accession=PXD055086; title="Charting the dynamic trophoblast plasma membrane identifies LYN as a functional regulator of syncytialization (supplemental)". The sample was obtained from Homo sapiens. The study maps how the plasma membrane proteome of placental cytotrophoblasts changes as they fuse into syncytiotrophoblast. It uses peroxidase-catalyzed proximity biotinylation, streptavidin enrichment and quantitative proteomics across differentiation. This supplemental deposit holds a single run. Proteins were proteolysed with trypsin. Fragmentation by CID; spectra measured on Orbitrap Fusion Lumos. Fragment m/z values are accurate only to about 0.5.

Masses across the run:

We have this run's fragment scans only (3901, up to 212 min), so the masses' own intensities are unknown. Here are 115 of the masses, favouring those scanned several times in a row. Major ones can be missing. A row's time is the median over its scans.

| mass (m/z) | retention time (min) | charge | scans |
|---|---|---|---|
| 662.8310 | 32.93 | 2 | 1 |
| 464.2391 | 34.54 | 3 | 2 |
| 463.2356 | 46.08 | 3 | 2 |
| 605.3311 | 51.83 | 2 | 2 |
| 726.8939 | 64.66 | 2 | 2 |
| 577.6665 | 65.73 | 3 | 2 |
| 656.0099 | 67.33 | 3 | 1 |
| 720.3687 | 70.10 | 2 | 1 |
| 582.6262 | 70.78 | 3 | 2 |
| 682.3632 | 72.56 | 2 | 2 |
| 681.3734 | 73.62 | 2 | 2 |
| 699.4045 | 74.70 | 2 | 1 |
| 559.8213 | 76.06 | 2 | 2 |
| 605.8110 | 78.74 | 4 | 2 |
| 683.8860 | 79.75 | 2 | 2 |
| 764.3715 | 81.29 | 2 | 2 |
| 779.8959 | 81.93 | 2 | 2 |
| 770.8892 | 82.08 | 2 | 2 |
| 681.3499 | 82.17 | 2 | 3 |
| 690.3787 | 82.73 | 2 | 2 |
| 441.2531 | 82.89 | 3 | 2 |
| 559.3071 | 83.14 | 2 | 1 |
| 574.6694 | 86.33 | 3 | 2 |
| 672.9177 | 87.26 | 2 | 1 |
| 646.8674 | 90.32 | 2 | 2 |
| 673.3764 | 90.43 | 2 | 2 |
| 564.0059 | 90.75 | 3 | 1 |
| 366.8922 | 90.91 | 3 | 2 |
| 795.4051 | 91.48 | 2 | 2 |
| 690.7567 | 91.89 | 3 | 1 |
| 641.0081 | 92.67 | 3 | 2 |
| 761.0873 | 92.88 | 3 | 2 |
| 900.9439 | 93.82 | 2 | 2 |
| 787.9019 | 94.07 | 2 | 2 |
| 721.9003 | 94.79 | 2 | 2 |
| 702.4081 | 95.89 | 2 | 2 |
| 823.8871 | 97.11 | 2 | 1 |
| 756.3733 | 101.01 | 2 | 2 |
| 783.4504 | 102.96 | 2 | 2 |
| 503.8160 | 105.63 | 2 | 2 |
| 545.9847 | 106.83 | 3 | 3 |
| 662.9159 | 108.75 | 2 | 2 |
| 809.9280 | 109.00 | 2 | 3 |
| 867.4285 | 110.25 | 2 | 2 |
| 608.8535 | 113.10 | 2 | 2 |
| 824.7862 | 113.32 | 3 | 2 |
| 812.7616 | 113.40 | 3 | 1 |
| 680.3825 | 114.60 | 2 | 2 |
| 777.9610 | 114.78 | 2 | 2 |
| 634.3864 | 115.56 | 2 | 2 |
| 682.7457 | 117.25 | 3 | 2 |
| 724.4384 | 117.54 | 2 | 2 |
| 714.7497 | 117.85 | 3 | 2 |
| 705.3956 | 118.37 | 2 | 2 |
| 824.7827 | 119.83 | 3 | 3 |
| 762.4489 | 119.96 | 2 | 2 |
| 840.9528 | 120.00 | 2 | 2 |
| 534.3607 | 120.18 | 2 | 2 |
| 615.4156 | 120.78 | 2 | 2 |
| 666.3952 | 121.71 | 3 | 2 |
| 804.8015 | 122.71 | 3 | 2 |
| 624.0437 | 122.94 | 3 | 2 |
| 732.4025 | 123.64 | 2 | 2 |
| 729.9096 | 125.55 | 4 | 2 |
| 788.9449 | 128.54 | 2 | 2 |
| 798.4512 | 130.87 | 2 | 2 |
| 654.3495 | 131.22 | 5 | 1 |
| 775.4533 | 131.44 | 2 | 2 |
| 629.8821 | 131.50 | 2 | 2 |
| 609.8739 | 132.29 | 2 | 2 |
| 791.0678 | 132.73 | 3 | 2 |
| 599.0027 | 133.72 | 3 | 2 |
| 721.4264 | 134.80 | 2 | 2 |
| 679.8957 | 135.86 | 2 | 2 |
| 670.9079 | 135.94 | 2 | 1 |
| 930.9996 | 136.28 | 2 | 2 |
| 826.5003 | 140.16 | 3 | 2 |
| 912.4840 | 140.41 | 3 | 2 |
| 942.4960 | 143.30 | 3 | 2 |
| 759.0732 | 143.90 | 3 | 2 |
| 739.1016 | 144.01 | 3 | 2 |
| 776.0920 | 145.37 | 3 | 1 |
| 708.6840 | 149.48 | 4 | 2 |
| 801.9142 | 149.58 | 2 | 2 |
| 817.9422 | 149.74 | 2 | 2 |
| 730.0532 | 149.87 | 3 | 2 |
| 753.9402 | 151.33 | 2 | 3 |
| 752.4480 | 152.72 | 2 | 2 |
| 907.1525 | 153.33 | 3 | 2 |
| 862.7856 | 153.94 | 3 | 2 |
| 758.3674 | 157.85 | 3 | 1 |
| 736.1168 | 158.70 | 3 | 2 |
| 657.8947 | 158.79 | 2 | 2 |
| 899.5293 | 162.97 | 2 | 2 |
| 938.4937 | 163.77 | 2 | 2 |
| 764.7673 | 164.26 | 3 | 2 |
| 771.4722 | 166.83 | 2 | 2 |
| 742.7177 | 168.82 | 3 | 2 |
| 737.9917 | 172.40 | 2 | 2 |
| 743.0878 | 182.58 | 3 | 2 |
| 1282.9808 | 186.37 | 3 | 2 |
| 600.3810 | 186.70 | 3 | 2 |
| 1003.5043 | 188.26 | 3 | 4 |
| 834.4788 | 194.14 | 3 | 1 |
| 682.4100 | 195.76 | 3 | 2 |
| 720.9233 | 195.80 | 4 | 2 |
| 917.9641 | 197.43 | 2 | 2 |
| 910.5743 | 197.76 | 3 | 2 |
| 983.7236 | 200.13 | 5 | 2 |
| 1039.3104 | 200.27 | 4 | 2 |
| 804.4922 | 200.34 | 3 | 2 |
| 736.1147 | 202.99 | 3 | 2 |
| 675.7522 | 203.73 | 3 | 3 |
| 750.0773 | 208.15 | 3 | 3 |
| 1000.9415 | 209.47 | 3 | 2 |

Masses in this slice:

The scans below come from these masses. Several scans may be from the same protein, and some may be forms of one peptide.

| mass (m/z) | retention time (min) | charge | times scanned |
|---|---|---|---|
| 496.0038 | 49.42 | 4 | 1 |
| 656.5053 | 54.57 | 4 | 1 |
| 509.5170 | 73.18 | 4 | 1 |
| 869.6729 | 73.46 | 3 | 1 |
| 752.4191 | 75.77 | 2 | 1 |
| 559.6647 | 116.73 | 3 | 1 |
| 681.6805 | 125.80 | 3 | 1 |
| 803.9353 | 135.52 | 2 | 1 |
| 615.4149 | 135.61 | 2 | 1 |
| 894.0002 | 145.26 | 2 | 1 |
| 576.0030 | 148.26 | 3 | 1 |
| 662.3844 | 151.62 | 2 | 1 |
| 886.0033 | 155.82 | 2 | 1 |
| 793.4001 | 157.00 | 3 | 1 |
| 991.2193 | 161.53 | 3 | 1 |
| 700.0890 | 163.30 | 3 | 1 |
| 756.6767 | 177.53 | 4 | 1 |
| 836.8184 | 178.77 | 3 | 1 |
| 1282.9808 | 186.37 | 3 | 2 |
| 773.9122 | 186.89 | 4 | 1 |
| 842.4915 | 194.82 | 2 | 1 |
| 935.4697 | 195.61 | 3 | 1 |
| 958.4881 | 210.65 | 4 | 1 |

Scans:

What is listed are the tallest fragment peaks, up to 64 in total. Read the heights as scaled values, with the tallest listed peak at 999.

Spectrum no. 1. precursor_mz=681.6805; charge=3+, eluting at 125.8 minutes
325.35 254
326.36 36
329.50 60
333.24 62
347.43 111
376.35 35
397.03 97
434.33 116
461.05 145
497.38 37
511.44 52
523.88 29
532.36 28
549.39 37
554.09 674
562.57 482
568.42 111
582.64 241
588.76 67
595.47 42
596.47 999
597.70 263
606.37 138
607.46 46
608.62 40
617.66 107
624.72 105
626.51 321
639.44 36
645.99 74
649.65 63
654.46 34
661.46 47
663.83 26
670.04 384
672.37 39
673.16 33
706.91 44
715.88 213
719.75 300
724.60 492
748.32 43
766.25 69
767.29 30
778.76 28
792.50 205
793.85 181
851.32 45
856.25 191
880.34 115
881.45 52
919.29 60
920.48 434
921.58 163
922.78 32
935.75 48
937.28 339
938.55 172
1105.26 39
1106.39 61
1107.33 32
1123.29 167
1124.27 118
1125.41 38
Fragment assignments:
m/z 333.24: y3
m/z 347.43: b5²⁺
m/z 397.03: b6²⁺
m/z 434.33: y4
m/z 461.05: b7²⁺ or y9-NH3²⁺
m/z 497.38: b3
m/z 549.39: y5
m/z 554.09: b8²⁺
m/z 562.57: y10²⁺
m/z 568.42: a4
m/z 582.64: b9²⁺
m/z 596.47: b4
m/z 606.37: y6
m/z 607.46: y6 M+1
m/z 626.51: y11²⁺
m/z 639.44: b10²⁺
m/z 719.75: b11²⁺
m/z 724.60: y13²⁺
m/z 766.25: y7
m/z 767.29: y7 M+1
m/z 792.50: b6
m/z 856.25: b14²⁺
m/z 880.34: y8
m/z 881.45: y8 M+1
m/z 920.48: b7
m/z 921.58: b7 M+1
m/z 937.28: y9
m/z 1123.29: y10
m/z 1124.27: y10 M+1
Likeliest peptide: [TMT6plex]-VPAVPVQWGNC[Carbamidomethyl]GDTGTR
Certainty: near certain, 99%
Protein: Serine protease HTRA4 (HTRA4, P83105)

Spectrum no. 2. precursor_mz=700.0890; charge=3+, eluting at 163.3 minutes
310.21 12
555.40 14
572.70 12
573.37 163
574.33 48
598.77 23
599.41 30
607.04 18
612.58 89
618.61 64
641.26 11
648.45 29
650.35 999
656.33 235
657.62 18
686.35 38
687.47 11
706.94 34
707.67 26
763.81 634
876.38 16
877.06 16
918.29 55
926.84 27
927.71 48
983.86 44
Fragment assignments:
m/z 573.37: y5
m/z 574.33: y5 M+1
m/z 648.45: b8-H2O²⁺
m/z 686.35: y6
m/z 687.47: y6 M+1
m/z 706.94: b9²⁺
m/z 763.81: b10²⁺
m/z 918.29: b13-H2O²⁺
m/z 983.86: b14²⁺
Likeliest peptide: [TMT6plex]-GK[TMT6plex]DNLLLTVIPETIN
Certainty: near certain, 99%
Protein: Serine protease HTRA4 (HTRA4, P83105)

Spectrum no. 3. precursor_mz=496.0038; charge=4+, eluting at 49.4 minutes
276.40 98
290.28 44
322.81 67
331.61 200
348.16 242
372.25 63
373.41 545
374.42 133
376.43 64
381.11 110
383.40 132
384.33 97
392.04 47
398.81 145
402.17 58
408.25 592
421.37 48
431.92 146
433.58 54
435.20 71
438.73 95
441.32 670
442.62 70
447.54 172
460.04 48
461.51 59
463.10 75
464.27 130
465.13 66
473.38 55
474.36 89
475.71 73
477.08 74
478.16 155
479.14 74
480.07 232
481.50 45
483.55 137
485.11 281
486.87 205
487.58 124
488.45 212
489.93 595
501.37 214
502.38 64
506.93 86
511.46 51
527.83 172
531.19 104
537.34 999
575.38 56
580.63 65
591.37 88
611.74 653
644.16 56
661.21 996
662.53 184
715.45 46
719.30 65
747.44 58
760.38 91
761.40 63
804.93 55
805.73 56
Fragment assignments:
m/z 373.41: y3
m/z 374.42: y3 M+1
m/z 447.54: b6²⁺
m/z 501.37: y4
m/z 502.38: y4 M+1
m/z 611.74: b9²⁺
m/z 661.21: y5
m/z 760.38: y6
m/z 804.93: b12²⁺
Likeliest peptide: [TMT6plex]-LHTQPSC[Carbamidomethyl]PAVC[Carbamidomethyl]QPTR
Certainty: near certain, 99%
Protein: Serine protease HTRA4 (HTRA4, P83105)

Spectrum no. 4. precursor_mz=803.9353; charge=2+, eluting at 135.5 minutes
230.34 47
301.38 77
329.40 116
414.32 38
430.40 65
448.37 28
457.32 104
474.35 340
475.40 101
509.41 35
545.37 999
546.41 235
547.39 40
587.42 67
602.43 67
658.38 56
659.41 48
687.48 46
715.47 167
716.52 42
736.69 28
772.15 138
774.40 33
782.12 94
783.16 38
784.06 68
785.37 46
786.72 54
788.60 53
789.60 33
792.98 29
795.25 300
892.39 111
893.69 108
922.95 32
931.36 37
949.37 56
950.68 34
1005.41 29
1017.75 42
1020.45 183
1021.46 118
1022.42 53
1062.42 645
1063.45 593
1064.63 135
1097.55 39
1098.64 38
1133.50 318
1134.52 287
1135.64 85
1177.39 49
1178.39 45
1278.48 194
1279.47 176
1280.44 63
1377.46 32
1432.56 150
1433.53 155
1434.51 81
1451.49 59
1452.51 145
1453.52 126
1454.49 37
Fragment assignments:
m/z 329.40: b1 or y6²⁺
m/z 430.40: b2
m/z 474.35: y4
m/z 475.40: y4 M+1
m/z 545.37: b3
m/z 546.41: b3 M+1
m/z 587.42: y5
m/z 602.43: b4
m/z 658.38: y6
m/z 687.48: a5
m/z 715.47: b5
m/z 716.52: b5 M+1
m/z 774.40: a6
m/z 892.39: y8
m/z 931.36: b7-H2O
m/z 949.37: b7
m/z 1005.41: y9
m/z 1020.45: b8
m/z 1021.46: b8 M+1
m/z 1062.42: y10
m/z 1133.50: b9
m/z 1134.52: b9 M+1
m/z 1177.39: y11
m/z 1178.39: y11 M+1
m/z 1278.48: y12
m/z 1279.47: y12 M+1
m/z 1432.56: b12
m/z 1433.53: b12 M+1
Likeliest peptide: [TMT6plex]-VTDGISFAIPSDR
Certainty: near certain, 99%
Protein: Serine protease HTRA4 (HTRA4, P83105)

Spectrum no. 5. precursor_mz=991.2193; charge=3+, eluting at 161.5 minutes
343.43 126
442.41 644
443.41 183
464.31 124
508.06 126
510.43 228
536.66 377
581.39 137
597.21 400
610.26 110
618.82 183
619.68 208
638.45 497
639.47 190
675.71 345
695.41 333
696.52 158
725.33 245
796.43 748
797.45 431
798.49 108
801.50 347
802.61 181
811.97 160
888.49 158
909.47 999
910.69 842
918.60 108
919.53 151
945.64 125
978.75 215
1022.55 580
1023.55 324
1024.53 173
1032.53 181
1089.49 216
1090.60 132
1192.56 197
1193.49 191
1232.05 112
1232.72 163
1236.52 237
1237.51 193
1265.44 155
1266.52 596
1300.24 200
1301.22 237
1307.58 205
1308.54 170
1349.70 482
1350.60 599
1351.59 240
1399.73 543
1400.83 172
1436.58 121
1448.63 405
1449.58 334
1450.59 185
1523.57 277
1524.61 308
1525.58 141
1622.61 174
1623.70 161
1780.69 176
Fragment assignments:
m/z 343.43: b1
m/z 442.41: b2
m/z 443.41: b2 M+1
m/z 510.43: y4
m/z 581.39: y5
m/z 618.82: b10²⁺
m/z 638.45: b4
m/z 639.47: b4 M+1
m/z 695.41: y6
m/z 696.52: y6 M+1
m/z 796.43: y7
m/z 797.45: y7 M+1
m/z 801.50: b5
m/z 802.61: b5 M+1
m/z 811.97: y15²⁺ or y23³⁺
m/z 888.49: b6
m/z 909.47: y8
m/z 945.64: b7
m/z 1022.55: y9
m/z 1023.55: y9 M+1
m/z 1032.53: b8
m/z 1089.49: b9
m/z 1090.60: b9 M+1
m/z 1192.56: y11
m/z 1232.05: b22²⁺
m/z 1236.52: b10
m/z 1237.51: b10 M+1
m/z 1265.44: y24²⁺
m/z 1300.24: b23²⁺
m/z 1307.58: y12
m/z 1308.54: y12 M+1
m/z 1349.70: b11 or b24²⁺
m/z 1399.73: b25²⁺
m/z 1436.58: y13
m/z 1448.63: b12
m/z 1449.58: b12 M+1
m/z 1523.57: y14
m/z 1524.61: y14 M+1
m/z 1622.61: y15
m/z 1623.70: y15 M+1
Likeliest peptide: [TMT6plex]-LVPVYSGSGFIVSEDGLIITNAHVVR
Certainty: near certain, 99%
Protein: Serine protease HTRA4 (HTRA4, P83105)

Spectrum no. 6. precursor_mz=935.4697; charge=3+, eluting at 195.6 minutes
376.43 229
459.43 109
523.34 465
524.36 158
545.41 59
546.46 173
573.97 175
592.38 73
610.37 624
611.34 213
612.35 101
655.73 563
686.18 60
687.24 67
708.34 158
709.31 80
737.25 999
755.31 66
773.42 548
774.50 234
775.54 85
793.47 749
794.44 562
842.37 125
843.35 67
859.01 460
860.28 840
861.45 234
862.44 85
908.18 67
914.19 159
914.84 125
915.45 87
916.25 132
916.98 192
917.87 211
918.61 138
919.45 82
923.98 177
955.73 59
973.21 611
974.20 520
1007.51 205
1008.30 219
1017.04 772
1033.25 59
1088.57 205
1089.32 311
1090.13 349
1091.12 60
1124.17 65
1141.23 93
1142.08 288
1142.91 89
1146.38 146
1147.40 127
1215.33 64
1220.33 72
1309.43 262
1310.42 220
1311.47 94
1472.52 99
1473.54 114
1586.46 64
Fragment assignments:
m/z 376.43: y1
m/z 523.34: y2
m/z 524.36: y2 M+1
m/z 545.41: b3
m/z 573.97: b8²⁺
m/z 592.38: y3-H2O
m/z 610.37: y3
m/z 611.34: y3 M+1
m/z 655.73: b9²⁺
m/z 708.34: b4
m/z 709.31: b4 M+1
m/z 737.25: b10²⁺
m/z 755.31: y4-H2O
m/z 773.42: y4
m/z 774.50: y4 M+1
m/z 793.47: b11²⁺
m/z 842.37: y5-H2O
m/z 859.01: b12²⁺
m/z 860.28: y5
m/z 861.45: y5 M+1
m/z 918.61: b6
m/z 919.45: b6 M+1
m/z 973.21: b14²⁺
m/z 1007.51: b15-H2O²⁺
m/z 1088.57: y7
m/z 1089.32: b16-H2O²⁺
m/z 1146.38: b8
m/z 1147.40: b8 M+1
m/z 1215.33: b18²⁺
Likeliest peptide: [TMT6plex]-AEDYPIDLYYLMDLSYSM[Oxidation]K[TMT6plex]
Certainty: near certain, 99%
Protein: Integrin beta-1 (ITGB1, P05556)

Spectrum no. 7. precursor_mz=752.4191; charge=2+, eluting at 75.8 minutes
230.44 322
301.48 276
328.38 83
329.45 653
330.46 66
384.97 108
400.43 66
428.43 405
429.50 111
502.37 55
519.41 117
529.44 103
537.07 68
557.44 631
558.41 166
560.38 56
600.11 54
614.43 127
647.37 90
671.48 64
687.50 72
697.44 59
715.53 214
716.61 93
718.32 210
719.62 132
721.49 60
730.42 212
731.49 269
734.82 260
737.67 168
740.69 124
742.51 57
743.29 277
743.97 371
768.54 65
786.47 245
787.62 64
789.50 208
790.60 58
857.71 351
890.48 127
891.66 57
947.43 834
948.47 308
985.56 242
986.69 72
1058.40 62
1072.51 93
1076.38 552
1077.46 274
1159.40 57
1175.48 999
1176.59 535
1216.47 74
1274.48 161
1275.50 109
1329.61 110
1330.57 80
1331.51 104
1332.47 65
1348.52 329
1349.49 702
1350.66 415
Fragment assignments:
m/z 301.48: a1
m/z 328.38: y3-NH3
m/z 329.45: b1
m/z 400.43: a2
m/z 428.43: b2
m/z 429.50: b2 M+1
m/z 502.37: y5-NH3
m/z 519.41: y5
m/z 529.44: a3
m/z 557.44: b3
m/z 558.41: b3 M+1
m/z 614.43: b4
m/z 647.37: y6
m/z 687.50: a5
m/z 697.44: b5-H2O
m/z 715.53: b5
m/z 716.61: b5 M+1
m/z 718.32: y7
m/z 743.29: precursor-H2O²⁺
m/z 768.54: b6-H2O
m/z 786.47: b6
m/z 787.62: b6 M+1
m/z 789.50: y8
m/z 790.60: y8 M+1
m/z 857.71: b7
m/z 890.48: y9
m/z 891.66: y9 M+1
m/z 947.43: y10
m/z 948.47: y10 M+1
m/z 985.56: b8
m/z 986.69: b8 M+1
m/z 1058.40: y11-H2O
m/z 1072.51: b9
m/z 1076.38: y11
m/z 1077.46: y11 M+1
m/z 1175.48: y12
m/z 1176.59: y12 M+1
m/z 1216.47: b11
m/z 1329.61: b12
m/z 1330.57: b12 M+1
Likeliest peptide: [TMT6plex]-VVEGTAAQSSGLR
Certainty: near certain, 99%
Protein: Serine protease HTRA4 (HTRA4, P83105)

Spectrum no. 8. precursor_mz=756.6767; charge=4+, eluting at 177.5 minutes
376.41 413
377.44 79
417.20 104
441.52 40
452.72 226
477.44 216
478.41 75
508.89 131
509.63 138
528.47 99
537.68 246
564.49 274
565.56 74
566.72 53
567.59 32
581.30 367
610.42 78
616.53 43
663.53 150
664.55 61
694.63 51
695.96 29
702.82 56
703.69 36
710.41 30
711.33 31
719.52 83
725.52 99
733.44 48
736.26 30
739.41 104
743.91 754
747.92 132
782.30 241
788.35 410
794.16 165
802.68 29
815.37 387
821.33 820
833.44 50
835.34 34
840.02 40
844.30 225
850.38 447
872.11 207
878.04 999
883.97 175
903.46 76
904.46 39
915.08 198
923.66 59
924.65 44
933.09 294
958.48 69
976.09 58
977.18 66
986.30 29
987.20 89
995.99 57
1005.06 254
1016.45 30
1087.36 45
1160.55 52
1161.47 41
Fragment assignments:
m/z 376.41: y1
m/z 377.44: y1 M+1
m/z 477.44: y2
m/z 478.41: y2 M+1
m/z 508.89: b8²⁺
m/z 537.68: b9²⁺
m/z 564.49: y3
m/z 565.56: y3 M+1
m/z 663.53: y4
m/z 664.55: y4 M+1
m/z 733.44: b5
m/z 794.16: b14-H2O²⁺
m/z 883.97: y15²⁺
m/z 915.08: b16-H2O²⁺
m/z 976.09: y17²⁺
Likeliest peptide: [TMT6plex]-AGEFVVALGSPFSLQNTATAGIVSTK[TMT6plex]
Certainty: near certain, 99%
Protein: Serine protease HTRA4 (HTRA4, P83105)

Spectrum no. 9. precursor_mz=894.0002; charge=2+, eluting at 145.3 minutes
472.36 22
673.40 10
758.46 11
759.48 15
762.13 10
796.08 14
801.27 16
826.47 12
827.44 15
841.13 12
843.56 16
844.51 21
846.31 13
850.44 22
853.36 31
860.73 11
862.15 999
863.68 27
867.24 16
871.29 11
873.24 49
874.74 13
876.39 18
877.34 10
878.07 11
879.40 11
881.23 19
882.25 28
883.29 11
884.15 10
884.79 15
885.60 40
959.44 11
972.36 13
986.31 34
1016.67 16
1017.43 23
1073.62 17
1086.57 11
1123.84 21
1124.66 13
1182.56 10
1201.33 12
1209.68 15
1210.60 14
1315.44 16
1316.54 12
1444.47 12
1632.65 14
Fragment assignments:
m/z 873.24: b6
m/z 885.60: precursor-NH3²⁺
m/z 986.31: b7
Likeliest peptide: [TMT6plex]-IESNAELPVLM[Oxidation]LGR
Certainty: very likely, 90%
Protein: Serine protease HTRA4 (HTRA4, P83105)

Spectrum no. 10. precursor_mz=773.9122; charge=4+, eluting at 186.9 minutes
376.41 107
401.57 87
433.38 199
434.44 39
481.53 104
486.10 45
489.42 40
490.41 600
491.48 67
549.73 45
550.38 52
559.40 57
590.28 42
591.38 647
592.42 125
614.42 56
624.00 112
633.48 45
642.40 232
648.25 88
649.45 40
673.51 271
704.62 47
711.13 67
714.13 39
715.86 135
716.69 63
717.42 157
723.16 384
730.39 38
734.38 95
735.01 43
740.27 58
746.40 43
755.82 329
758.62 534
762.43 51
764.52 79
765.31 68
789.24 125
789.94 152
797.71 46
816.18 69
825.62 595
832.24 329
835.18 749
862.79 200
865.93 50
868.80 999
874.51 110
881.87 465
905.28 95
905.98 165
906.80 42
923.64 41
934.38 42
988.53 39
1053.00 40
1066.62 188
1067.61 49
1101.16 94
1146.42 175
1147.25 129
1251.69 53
Fragment assignments:
m/z 376.41: y1
m/z 401.57: y6²⁺
m/z 433.38: y2
m/z 434.44: y2 M+1
m/z 481.53: y7²⁺
m/z 490.41: y3
m/z 491.48: y3 M+1
m/z 591.38: y4
m/z 592.42: y4 M+1
m/z 624.00: b10²⁺
m/z 642.40: y10²⁺
m/z 673.51: b11²⁺
m/z 704.62: y5
m/z 714.13: b12-H2O²⁺
m/z 715.86: y11²⁺
m/z 717.42: a5
m/z 723.16: b12²⁺
m/z 758.62: b13²⁺
m/z 789.24: y12²⁺
m/z 832.24: b14²⁺
m/z 874.51: y14²⁺
m/z 905.98: b15²⁺
m/z 1066.62: b18²⁺
m/z 1146.42: b19²⁺
m/z 1251.69: b21²⁺
Likeliest peptide: [TMT6plex]-GLPFTATAEEVVAFFGQHC[Carbamidomethyl]PITGGK[TMT6plex]
Certainty: near certain, 99%
Protein: Epithelial splicing regulatory protein 1 (ESRP1, Q6NXG1)

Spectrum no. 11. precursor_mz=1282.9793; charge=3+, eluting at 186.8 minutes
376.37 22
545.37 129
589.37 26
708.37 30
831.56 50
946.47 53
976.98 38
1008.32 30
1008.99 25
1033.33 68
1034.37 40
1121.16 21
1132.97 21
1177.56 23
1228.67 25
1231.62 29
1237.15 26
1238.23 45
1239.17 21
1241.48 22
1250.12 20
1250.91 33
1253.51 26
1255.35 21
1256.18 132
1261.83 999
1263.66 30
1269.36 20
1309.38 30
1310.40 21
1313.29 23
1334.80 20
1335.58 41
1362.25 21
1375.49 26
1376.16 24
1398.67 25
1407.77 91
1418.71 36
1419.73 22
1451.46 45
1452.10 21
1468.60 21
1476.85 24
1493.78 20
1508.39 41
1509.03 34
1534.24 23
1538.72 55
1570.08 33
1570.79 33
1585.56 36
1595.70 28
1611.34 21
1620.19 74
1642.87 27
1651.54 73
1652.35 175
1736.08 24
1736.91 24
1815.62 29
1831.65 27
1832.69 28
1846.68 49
Compared with scan 6, this peptide measures about 1042.53 Da heavier. Recurring here: scan 6's b3, b4 and y1.
Fragment assignments:
m/z 376.37: y1
m/z 545.37: b3
m/z 589.37: y3
m/z 708.37: b4
m/z 831.56: y5
m/z 946.47: y6
m/z 1033.33: b7
m/z 1034.37: b7 M+1
m/z 1309.38: b9
m/z 1310.40: b9 M+1
m/z 1407.77: y19²⁺
m/z 1418.71: y8
m/z 1419.73: y8 M+1
m/z 1585.56: b11
m/z 1831.65: b13
m/z 1832.69: b13 M+1
Likeliest peptide: [TMT6plex]-AEDYPIDLYYLMDLSYSM[Oxidation]K[TMT6plex]DDLENVK[TMT6plex]
Certainty: likely, 80%
Other contenders: [TMT6plex]-AEDYPIDLYYLM[Oxidation]DLSYSMK[TMT6plex]DDLENVK[TMT6plex], long shot, 5%
Protein: Integrin beta-1 (ITGB1, P05556)

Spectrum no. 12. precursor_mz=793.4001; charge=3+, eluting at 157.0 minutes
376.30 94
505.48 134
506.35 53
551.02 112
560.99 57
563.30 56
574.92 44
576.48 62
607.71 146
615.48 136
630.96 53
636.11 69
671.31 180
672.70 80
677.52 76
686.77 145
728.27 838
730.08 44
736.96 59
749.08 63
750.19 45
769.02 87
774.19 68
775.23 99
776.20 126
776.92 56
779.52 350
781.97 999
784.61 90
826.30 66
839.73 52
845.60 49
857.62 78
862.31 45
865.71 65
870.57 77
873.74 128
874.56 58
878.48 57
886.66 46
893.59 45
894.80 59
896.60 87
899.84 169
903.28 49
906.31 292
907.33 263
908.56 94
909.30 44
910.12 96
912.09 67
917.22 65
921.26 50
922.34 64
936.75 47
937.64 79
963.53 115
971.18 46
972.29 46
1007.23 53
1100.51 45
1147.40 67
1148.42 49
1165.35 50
Fragment assignments:
m/z 551.02: b8²⁺
m/z 563.30: y4
m/z 607.71: b9²⁺
m/z 671.31: b4
m/z 686.77: b11²⁺
m/z 728.27: b12-H2O²⁺
m/z 736.96: b12²⁺
m/z 906.31: y7
m/z 1100.51: b8
Likeliest peptide: [TMT6plex]-C[Carbamidomethyl]PALPTC[Carbamidomethyl]ALGTTPVFDLC[Carbamidomethyl]R
Certainty: very likely, 90%
Protein: Serine protease HTRA4 (HTRA4, P83105)

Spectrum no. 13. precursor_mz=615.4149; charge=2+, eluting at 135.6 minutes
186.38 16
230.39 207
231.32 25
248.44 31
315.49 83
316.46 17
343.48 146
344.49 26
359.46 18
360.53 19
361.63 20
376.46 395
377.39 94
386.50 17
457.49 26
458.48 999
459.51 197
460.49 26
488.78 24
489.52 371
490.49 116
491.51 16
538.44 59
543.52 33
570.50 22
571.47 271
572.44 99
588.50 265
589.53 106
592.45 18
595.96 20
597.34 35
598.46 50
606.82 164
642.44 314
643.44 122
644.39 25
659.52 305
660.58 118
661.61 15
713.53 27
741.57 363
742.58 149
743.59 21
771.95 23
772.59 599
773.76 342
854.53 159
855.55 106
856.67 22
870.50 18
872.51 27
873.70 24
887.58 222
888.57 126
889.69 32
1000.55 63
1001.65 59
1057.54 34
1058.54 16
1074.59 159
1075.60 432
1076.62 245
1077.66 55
Fragment assignments:
m/z 315.49: a1
m/z 343.48: b1
m/z 376.46: y1
m/z 377.39: y1 M+1
m/z 458.48: b2
m/z 459.51: b2 M+1
m/z 489.52: y2
m/z 490.49: y2 M+1
m/z 543.52: a3
m/z 570.50: y3-H2O
m/z 571.47: b3
m/z 572.44: b3 M+1
m/z 588.50: y3
m/z 589.53: y3 M+1
m/z 606.82: precursor-H2O²⁺
m/z 642.44: b4
m/z 643.44: b4 M+1
m/z 659.52: y4
m/z 660.58: y4 M+1
m/z 713.53: a5
m/z 741.57: b5
m/z 742.58: b5 M+1
m/z 772.59: y5
m/z 773.76: y5 M+1
m/z 854.53: b6
m/z 855.55: b6 M+1
m/z 887.58: y6
m/z 888.57: y6 M+1
Likeliest peptide: [TMT6plex]-LDLAVIK[TMT6plex]
Certainty: near certain, 99%
Protein: Serine protease HTRA4 (HTRA4, P83105)

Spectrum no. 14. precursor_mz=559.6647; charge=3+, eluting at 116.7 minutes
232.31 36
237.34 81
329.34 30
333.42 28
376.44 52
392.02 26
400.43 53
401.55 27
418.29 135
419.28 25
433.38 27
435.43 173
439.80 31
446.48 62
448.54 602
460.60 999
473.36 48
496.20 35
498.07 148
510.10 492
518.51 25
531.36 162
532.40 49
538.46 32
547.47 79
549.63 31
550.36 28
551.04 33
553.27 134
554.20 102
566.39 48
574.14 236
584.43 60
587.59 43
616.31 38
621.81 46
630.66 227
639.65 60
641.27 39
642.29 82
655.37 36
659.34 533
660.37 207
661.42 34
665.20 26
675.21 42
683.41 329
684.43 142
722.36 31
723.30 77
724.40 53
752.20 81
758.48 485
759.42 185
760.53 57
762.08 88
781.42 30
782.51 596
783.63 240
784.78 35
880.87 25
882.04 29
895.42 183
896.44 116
Fragment assignments:
m/z 329.34: b1
m/z 400.43: b2
m/z 418.29: y3
m/z 419.28: y3 M+1
m/z 448.54: y7²⁺
m/z 460.60: b7²⁺
m/z 498.07: y8²⁺
m/z 510.10: b8²⁺
m/z 531.36: y4
m/z 532.40: y4 M+1
m/z 547.47: y9²⁺
m/z 566.39: b4-H2O
m/z 574.14: b9²⁺
m/z 584.43: b4
m/z 630.66: b10²⁺ or y11-H2O²⁺
m/z 642.29: y5-NH3
m/z 659.34: y5
m/z 660.37: y5 M+1
m/z 683.41: b5
m/z 684.43: b5 M+1
m/z 752.20: b12²⁺
m/z 758.48: y6
m/z 759.42: y6 M+1
m/z 782.51: b6
m/z 783.63: b6 M+1
m/z 895.42: y7
m/z 896.44: y7 M+1
Likeliest peptide: [TMT6plex]-VAPSVVHVQLWGR
Certainty: near certain, 99%
Protein: Serine protease HTRA4 (HTRA4, P83105)

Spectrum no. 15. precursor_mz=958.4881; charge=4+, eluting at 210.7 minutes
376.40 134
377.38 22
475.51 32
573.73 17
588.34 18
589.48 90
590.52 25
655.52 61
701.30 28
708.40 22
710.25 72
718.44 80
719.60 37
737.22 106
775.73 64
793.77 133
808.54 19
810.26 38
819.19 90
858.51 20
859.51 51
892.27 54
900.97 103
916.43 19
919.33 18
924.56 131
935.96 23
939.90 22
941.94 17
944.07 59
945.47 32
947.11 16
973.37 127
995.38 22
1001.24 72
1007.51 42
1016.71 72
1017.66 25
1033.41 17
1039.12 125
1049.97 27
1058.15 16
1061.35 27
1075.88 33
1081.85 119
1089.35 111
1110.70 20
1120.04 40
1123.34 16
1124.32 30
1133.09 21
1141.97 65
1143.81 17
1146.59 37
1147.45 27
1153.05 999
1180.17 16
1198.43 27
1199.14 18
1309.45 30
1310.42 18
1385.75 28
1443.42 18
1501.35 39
Against scan 6, the neutral mass is about 1026.54 Da heavier. Shared peaks include that scan's b4, b8, b10²⁺, b11²⁺, b14²⁺ and y1.
Fragment assignments:
m/z 376.40: y1
m/z 377.38: y1 M+1
m/z 475.51: y2
m/z 589.48: y3
m/z 590.52: y3 M+1
m/z 708.40: b4
m/z 718.44: y4
m/z 719.60: y4 M+1
m/z 737.22: b10²⁺
m/z 775.73: y9²⁺
m/z 793.77: b11²⁺
m/z 819.19: y10²⁺
m/z 900.97: y11²⁺
m/z 944.07: y12²⁺
m/z 973.37: b14²⁺
m/z 1016.71: b15²⁺
m/z 1089.35: b16-H2O²⁺
m/z 1146.59: b8
m/z 1147.45: b8 M+1
m/z 1153.05: b25³⁺
m/z 1385.75: b19²⁺
Likeliest peptide: [TMT6plex]-AEDYPIDLYYLMDLSYSMK[TMT6plex]DDLENVK[TMT6plex]
Certainty: near certain, 99%
Protein: Integrin beta-1 (ITGB1, P05556)

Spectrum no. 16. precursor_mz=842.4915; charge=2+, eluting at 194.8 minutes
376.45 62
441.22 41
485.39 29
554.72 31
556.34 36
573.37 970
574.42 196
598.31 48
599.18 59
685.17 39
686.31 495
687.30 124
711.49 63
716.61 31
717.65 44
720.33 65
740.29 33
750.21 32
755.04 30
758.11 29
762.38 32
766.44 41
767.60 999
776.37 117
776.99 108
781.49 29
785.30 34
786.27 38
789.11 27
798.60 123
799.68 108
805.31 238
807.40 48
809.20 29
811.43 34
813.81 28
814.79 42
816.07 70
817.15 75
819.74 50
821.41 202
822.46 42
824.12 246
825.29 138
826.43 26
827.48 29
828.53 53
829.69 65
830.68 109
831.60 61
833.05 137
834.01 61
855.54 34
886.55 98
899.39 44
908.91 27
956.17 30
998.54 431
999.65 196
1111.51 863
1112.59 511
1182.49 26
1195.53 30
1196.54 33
Fragment assignments:
m/z 441.22: b2-H2O
m/z 556.34: y5-NH3
m/z 573.37: y5
m/z 574.42: y5 M+1
m/z 686.31: y6
m/z 687.30: y6 M+1
m/z 781.49: b5-NH3
m/z 785.30: y7
m/z 798.60: b5
m/z 886.55: y8
m/z 899.39: b6
m/z 998.54: b7
m/z 1111.51: b8
Likeliest peptide: [TMT6plex]-DNLLLTVIPETIN
Certainty: near certain, 98%
Protein: Serine protease HTRA4 (HTRA4, P83105)

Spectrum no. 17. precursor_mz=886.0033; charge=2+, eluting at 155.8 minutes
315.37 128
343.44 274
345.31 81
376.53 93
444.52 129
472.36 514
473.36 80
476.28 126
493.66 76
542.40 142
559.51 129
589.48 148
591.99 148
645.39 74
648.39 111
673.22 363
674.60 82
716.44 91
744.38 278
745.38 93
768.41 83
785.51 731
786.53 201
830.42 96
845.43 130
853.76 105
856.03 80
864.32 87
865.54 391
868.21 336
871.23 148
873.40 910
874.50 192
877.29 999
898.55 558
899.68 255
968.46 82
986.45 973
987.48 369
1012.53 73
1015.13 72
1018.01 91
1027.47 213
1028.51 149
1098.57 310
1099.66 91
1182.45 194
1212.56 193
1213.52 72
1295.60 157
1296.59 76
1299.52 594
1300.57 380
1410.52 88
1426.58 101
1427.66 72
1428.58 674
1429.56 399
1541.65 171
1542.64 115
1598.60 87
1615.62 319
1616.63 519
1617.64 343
Fragment assignments:
m/z 315.37: a1
m/z 345.31: y3
m/z 472.36: b2
m/z 473.36: b2 M+1
m/z 476.28: y4
m/z 589.48: y5
m/z 645.39: a4
m/z 673.22: b4
m/z 716.44: a5
m/z 744.38: b5
m/z 745.38: b5 M+1
m/z 768.41: y7-NH3
m/z 785.51: y7
m/z 786.53: y7 M+1
m/z 845.43: a6
m/z 873.40: b6
m/z 874.50: b6 M+1
m/z 877.29: precursor-H2O²⁺
m/z 898.55: y8
m/z 899.68: y8 M+1
m/z 968.46: b7-H2O
m/z 986.45: b7
m/z 987.48: b7 M+1
m/z 1027.47: y9
m/z 1028.51: y9 M+1
m/z 1098.57: y10
m/z 1099.66: y10 M+1
m/z 1182.45: b9
m/z 1212.56: y11
m/z 1213.52: y11 M+1
m/z 1295.60: b10
m/z 1296.59: b10 M+1
m/z 1299.52: y12
m/z 1300.57: y12 M+1
m/z 1426.58: b11
m/z 1427.66: b11 M+1
m/z 1428.58: y13
m/z 1429.56: y13 M+1
Likeliest peptide: [TMT6plex]-IESNAELPVLMLGR
Certainty: near certain, 99%
Protein: Serine protease HTRA4 (HTRA4, P83105)

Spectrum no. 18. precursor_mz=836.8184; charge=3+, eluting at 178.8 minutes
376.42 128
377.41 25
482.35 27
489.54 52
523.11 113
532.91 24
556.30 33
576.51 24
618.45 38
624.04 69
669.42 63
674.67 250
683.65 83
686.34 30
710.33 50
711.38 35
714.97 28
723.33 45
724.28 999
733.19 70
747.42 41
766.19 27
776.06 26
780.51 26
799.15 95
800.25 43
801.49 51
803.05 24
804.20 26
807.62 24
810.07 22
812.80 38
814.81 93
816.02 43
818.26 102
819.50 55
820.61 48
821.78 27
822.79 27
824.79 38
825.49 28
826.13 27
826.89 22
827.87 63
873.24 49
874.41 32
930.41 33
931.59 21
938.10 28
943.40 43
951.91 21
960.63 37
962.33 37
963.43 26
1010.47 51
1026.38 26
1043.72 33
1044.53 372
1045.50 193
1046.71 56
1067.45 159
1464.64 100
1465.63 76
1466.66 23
Fragment assignments:
m/z 376.42: y1
m/z 377.41: y1 M+1
m/z 523.11: y7²⁺
m/z 618.45: y3
m/z 674.67: b10-H2O²⁺
m/z 683.65: b10²⁺
m/z 724.28: b11-H2O²⁺
m/z 747.42: y4
m/z 1044.53: y7
m/z 1045.50: y7 M+1
m/z 1067.45: b17²⁺
m/z 1464.64: b11
m/z 1465.63: b11 M+1
Likeliest peptide: [TMT6plex]-YLGLQM[Oxidation]LSLTVPLSEELK[TMT6plex]
Certainty: very likely, 90%
Protein: Serine protease HTRA4 (HTRA4, P83105)

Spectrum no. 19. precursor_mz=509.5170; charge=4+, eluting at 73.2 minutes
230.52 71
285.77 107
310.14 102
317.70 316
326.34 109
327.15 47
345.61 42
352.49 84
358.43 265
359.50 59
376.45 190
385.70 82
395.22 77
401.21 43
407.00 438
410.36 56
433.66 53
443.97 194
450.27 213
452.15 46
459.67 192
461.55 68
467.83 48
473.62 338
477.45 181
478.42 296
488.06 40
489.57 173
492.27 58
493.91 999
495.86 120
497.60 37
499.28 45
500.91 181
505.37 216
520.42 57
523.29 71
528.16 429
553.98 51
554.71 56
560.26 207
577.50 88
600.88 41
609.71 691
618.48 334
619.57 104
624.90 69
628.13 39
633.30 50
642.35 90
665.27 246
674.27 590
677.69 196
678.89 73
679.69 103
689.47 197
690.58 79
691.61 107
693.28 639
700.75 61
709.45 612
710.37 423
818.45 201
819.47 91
Fragment assignments:
m/z 326.34: y3²⁺
m/z 352.49: y6³⁺
m/z 358.43: b1 or y1-H2O
m/z 376.45: y1
m/z 407.00: y7³⁺
m/z 473.62: y9³⁺
m/z 477.45: a2
m/z 523.29: y2
m/z 528.16: y6²⁺
m/z 560.26: b7²⁺ or y11³⁺
m/z 609.71: y7²⁺
m/z 618.48: b3
m/z 619.57: b3 M+1
m/z 674.27: y8²⁺
m/z 689.47: b4
m/z 690.58: b4 M+1
m/z 693.28: b9²⁺
m/z 709.45: y9²⁺
m/z 818.45: b5
m/z 819.47: b5 M+1
Likeliest peptide: [TMT6plex]-QFLAEYHEHQM[Oxidation]K[TMT6plex]
Certainty: near certain, 99%
Protein: Serine protease HTRA4 (HTRA4, P83105)

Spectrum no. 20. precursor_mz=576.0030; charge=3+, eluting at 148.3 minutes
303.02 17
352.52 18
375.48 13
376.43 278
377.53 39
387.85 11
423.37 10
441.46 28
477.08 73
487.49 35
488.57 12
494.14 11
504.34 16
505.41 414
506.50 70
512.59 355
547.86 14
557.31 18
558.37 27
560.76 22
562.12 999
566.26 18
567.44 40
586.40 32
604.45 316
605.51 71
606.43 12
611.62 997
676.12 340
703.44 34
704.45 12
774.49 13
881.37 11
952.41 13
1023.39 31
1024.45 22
Fragment assignments:
m/z 376.43: y1
m/z 377.53: y1 M+1
m/z 441.46: b5²⁺
m/z 477.08: b6²⁺
m/z 487.49: y2-H2O
m/z 488.57: y2-H2O M+1
m/z 505.41: y2
m/z 506.50: y2 M+1
m/z 512.59: b7²⁺
m/z 562.12: b8²⁺
m/z 586.40: y3-H2O
m/z 604.45: y3
m/z 605.51: y3 M+1
m/z 611.62: b9²⁺
m/z 676.12: b10²⁺
m/z 703.44: y4
m/z 704.45: y4 M+1
m/z 1023.39: b7
m/z 1024.45: b7 M+1
Likeliest peptide: [TMT6plex]-NYNFIAAVVEK[TMT6plex]
Certainty: near certain, 99%
Protein: Serine protease HTRA4 (HTRA4, P83105)

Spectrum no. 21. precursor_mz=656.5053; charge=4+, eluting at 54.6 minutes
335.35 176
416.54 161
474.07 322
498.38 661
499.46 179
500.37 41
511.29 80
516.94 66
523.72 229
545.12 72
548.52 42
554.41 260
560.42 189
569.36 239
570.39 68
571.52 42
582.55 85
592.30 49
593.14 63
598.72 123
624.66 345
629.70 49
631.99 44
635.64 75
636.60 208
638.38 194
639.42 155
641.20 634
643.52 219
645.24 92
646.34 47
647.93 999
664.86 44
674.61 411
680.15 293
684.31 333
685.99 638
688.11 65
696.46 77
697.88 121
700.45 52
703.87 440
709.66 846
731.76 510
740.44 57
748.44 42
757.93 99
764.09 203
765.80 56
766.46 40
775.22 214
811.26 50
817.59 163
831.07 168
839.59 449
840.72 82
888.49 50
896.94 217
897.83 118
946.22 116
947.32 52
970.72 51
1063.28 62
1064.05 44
Fragment assignments:
m/z 335.35: y2
m/z 416.54: y6²⁺
m/z 474.07: y7²⁺
m/z 498.38: y3
m/z 560.42: b7²⁺
m/z 569.36: y4
m/z 570.39: y4 M+1
m/z 638.38: b3-H2O
m/z 674.61: b9²⁺
m/z 684.31: y5
m/z 731.76: b10²⁺
m/z 775.22: b11²⁺
m/z 839.59: b12²⁺
m/z 896.94: b13²⁺
m/z 946.22: y7
m/z 947.32: y7 M+1
m/z 970.72: b14²⁺
Likeliest peptide: [TMT6plex]-HC[Carbamidomethyl]EC[Carbamidomethyl]STDEVNSEDM[Oxidation]DAYC[Carbamidomethyl]R
Certainty: near certain, 99%
Protein: Integrin beta-1 (ITGB1, P05556)

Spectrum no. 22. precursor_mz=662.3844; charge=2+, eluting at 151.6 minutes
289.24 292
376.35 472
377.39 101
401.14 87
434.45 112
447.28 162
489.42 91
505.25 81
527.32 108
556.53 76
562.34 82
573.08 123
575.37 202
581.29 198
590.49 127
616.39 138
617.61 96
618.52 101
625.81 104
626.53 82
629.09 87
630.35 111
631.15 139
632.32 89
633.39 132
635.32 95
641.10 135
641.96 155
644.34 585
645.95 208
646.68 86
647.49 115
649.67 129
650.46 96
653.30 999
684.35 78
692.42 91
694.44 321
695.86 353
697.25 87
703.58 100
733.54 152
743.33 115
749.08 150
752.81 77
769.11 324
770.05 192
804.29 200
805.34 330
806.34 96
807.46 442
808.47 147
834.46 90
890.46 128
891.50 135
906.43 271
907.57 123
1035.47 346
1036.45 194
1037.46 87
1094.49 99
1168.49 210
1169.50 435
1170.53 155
Fragment assignments:
m/z 289.24: y3
m/z 401.14: y4-NH3
m/z 581.29: b3
m/z 630.35: y6
m/z 653.30: precursor-H2O²⁺
m/z 694.44: b4
m/z 743.33: y7
m/z 807.46: b5
m/z 808.47: b5 M+1
m/z 890.46: y8
m/z 906.43: b6
m/z 907.57: b6 M+1
m/z 1035.47: b7
m/z 1036.45: b7 M+1
Likeliest peptide: [TMT6plex]-GFFLLVEGGR
Certainty: near certain, 99%
Protein: Alkaline phosphatase, tissue-nonspecific isozyme (ALPL, P05186)

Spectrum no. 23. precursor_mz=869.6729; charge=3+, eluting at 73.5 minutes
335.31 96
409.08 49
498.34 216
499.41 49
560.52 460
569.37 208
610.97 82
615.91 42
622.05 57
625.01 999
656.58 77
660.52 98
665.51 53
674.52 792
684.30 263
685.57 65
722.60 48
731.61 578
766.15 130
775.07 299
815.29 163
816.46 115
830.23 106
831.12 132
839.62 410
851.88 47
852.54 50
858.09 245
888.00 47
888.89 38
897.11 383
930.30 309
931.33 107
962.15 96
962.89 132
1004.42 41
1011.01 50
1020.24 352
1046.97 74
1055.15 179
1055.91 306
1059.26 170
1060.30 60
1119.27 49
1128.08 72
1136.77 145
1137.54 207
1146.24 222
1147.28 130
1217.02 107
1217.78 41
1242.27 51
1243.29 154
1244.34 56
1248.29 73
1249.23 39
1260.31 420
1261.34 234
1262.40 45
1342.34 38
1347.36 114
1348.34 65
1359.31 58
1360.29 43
Against scan 21, the neutral mass is about 16.00 Da lighter. The peaks in common include scan 21's b10²⁺, b11²⁺, b12²⁺, b13²⁺, y2, y3, y4 and y5. Moved by the same mass: that scan's y7 to 930.30.
Fragment assignments:
m/z 335.31: y2
m/z 498.34: y3
m/z 499.41: y3 M+1
m/z 560.52: b7²⁺
m/z 569.37: y4
m/z 625.01: b8²⁺
m/z 674.52: b9²⁺
m/z 684.30: y5
m/z 731.61: b10²⁺
m/z 775.07: b11²⁺
m/z 815.29: y6
m/z 830.23: b12-H2O²⁺
m/z 839.62: b12²⁺
m/z 897.11: b13²⁺
m/z 930.30: y7
m/z 931.33: y7 M+1
m/z 962.15: b14²⁺
m/z 1004.42: b6
m/z 1011.01: b15-H2O²⁺
m/z 1020.24: b15²⁺
m/z 1059.26: y8
m/z 1060.30: y8 M+1
m/z 1119.27: b7
m/z 1136.77: b17²⁺
m/z 1146.24: y9
m/z 1147.28: y9 M+1
m/z 1217.02: b18²⁺
m/z 1248.29: b8
m/z 1249.23: b8 M+1
m/z 1260.31: y10
m/z 1261.34: y10 M+1
m/z 1347.36: b9
m/z 1348.34: b9 M+1
m/z 1359.31: y11
m/z 1360.29: y11 M+1
Likeliest peptide: [TMT6plex]-HC[Carbamidomethyl]EC[Carbamidomethyl]STDEVNSEDMDAYC[Carbamidomethyl]R
Certainty: near certain, 99%
Protein: Integrin beta-1 (ITGB1, P05556)

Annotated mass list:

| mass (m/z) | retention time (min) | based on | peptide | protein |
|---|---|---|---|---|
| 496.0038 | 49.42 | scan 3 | [TMT6plex]-LHTQPSC[Carbamidomethyl]PAVC[Carbamidomethyl]QPTR | HTRA4 |
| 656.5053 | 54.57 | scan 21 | [TMT6plex]-HC[Carbamidomethyl]EC[Carbamidomethyl]STDEVNSEDM[Oxidation]DAYC[Carbamidomethyl]R | ITGB1 |
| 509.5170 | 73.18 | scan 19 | [TMT6plex]-QFLAEYHEHQM[Oxidation]K[TMT6plex] | HTRA4 |
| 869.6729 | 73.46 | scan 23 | [TMT6plex]-HC[Carbamidomethyl]EC[Carbamidomethyl]STDEVNSEDMDAYC[Carbamidomethyl]R | ITGB1 |
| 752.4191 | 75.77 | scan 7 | [TMT6plex]-VVEGTAAQSSGLR | HTRA4 |
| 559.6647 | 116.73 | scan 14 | [TMT6plex]-VAPSVVHVQLWGR | HTRA4 |
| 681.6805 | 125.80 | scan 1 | [TMT6plex]-VPAVPVQWGNC[Carbamidomethyl]GDTGTR | HTRA4 |
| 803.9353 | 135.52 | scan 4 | [TMT6plex]-VTDGISFAIPSDR | HTRA4 |
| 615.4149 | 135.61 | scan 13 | [TMT6plex]-LDLAVIK[TMT6plex] | HTRA4 |
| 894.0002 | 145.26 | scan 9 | [TMT6plex]-IESNAELPVLM[Oxidation]LGR | HTRA4 |
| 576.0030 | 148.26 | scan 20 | [TMT6plex]-NYNFIAAVVEK[TMT6plex] | HTRA4 |
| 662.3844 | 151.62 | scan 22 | [TMT6plex]-GFFLLVEGGR | ALPL |
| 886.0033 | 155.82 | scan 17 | [TMT6plex]-IESNAELPVLMLGR | HTRA4 |
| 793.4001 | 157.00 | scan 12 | [TMT6plex]-C[Carbamidomethyl]PALPTC[Carbamidomethyl]ALGTTPVFDLC[Carbamidomethyl]R | HTRA4 |
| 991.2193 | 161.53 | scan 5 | [TMT6plex]-LVPVYSGSGFIVSEDGLIITNAHVVR | HTRA4 |
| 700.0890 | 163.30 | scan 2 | [TMT6plex]-GK[TMT6plex]DNLLLTVIPETIN | HTRA4 |
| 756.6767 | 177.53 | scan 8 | [TMT6plex]-AGEFVVALGSPFSLQNTATAGIVSTK[TMT6plex] | HTRA4 |
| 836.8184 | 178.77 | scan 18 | [TMT6plex]-YLGLQM[Oxidation]LSLTVPLSEELK[TMT6plex] | HTRA4 |
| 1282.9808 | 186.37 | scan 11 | [TMT6plex]-AEDYPIDLYYLMDLSYSM[Oxidation]K[TMT6plex]DDLENVK[TMT6plex] (site uncertain) | ITGB1 |
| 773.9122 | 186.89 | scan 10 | [TMT6plex]-GLPFTATAEEVVAFFGQHC[Carbamidomethyl]PITGGK[TMT6plex] | ESRP1 |
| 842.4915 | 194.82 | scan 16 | [TMT6plex]-DNLLLTVIPETIN | HTRA4 |
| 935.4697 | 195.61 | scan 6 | [TMT6plex]-AEDYPIDLYYLMDLSYSM[Oxidation]K[TMT6plex] | ITGB1 |
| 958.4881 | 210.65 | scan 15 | [TMT6plex]-AEDYPIDLYYLMDLSYSMK[TMT6plex]DDLENVK[TMT6plex] | ITGB1 |

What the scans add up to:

- Scans 1, 2, 3, 4, 5, 7, 8, 9, 12, 13, 14, 16, 17, 18, 19 and 20: 15 peptides of Serine protease HTRA4 (HTRA4, P83105). These scans cover residues 34-67, 142-158, 166-189, 196-221, 247-267, 273-298, 345-357, 360-371, 380-397, 415-427 and 462-476 of its 476 residues.
- Scans 6, 11, 15, 21 and 23: 3 peptides of Integrin beta-1 (ITGB1, P05556). These scans cover residues 138-163 and 499-517 of its 798 residues.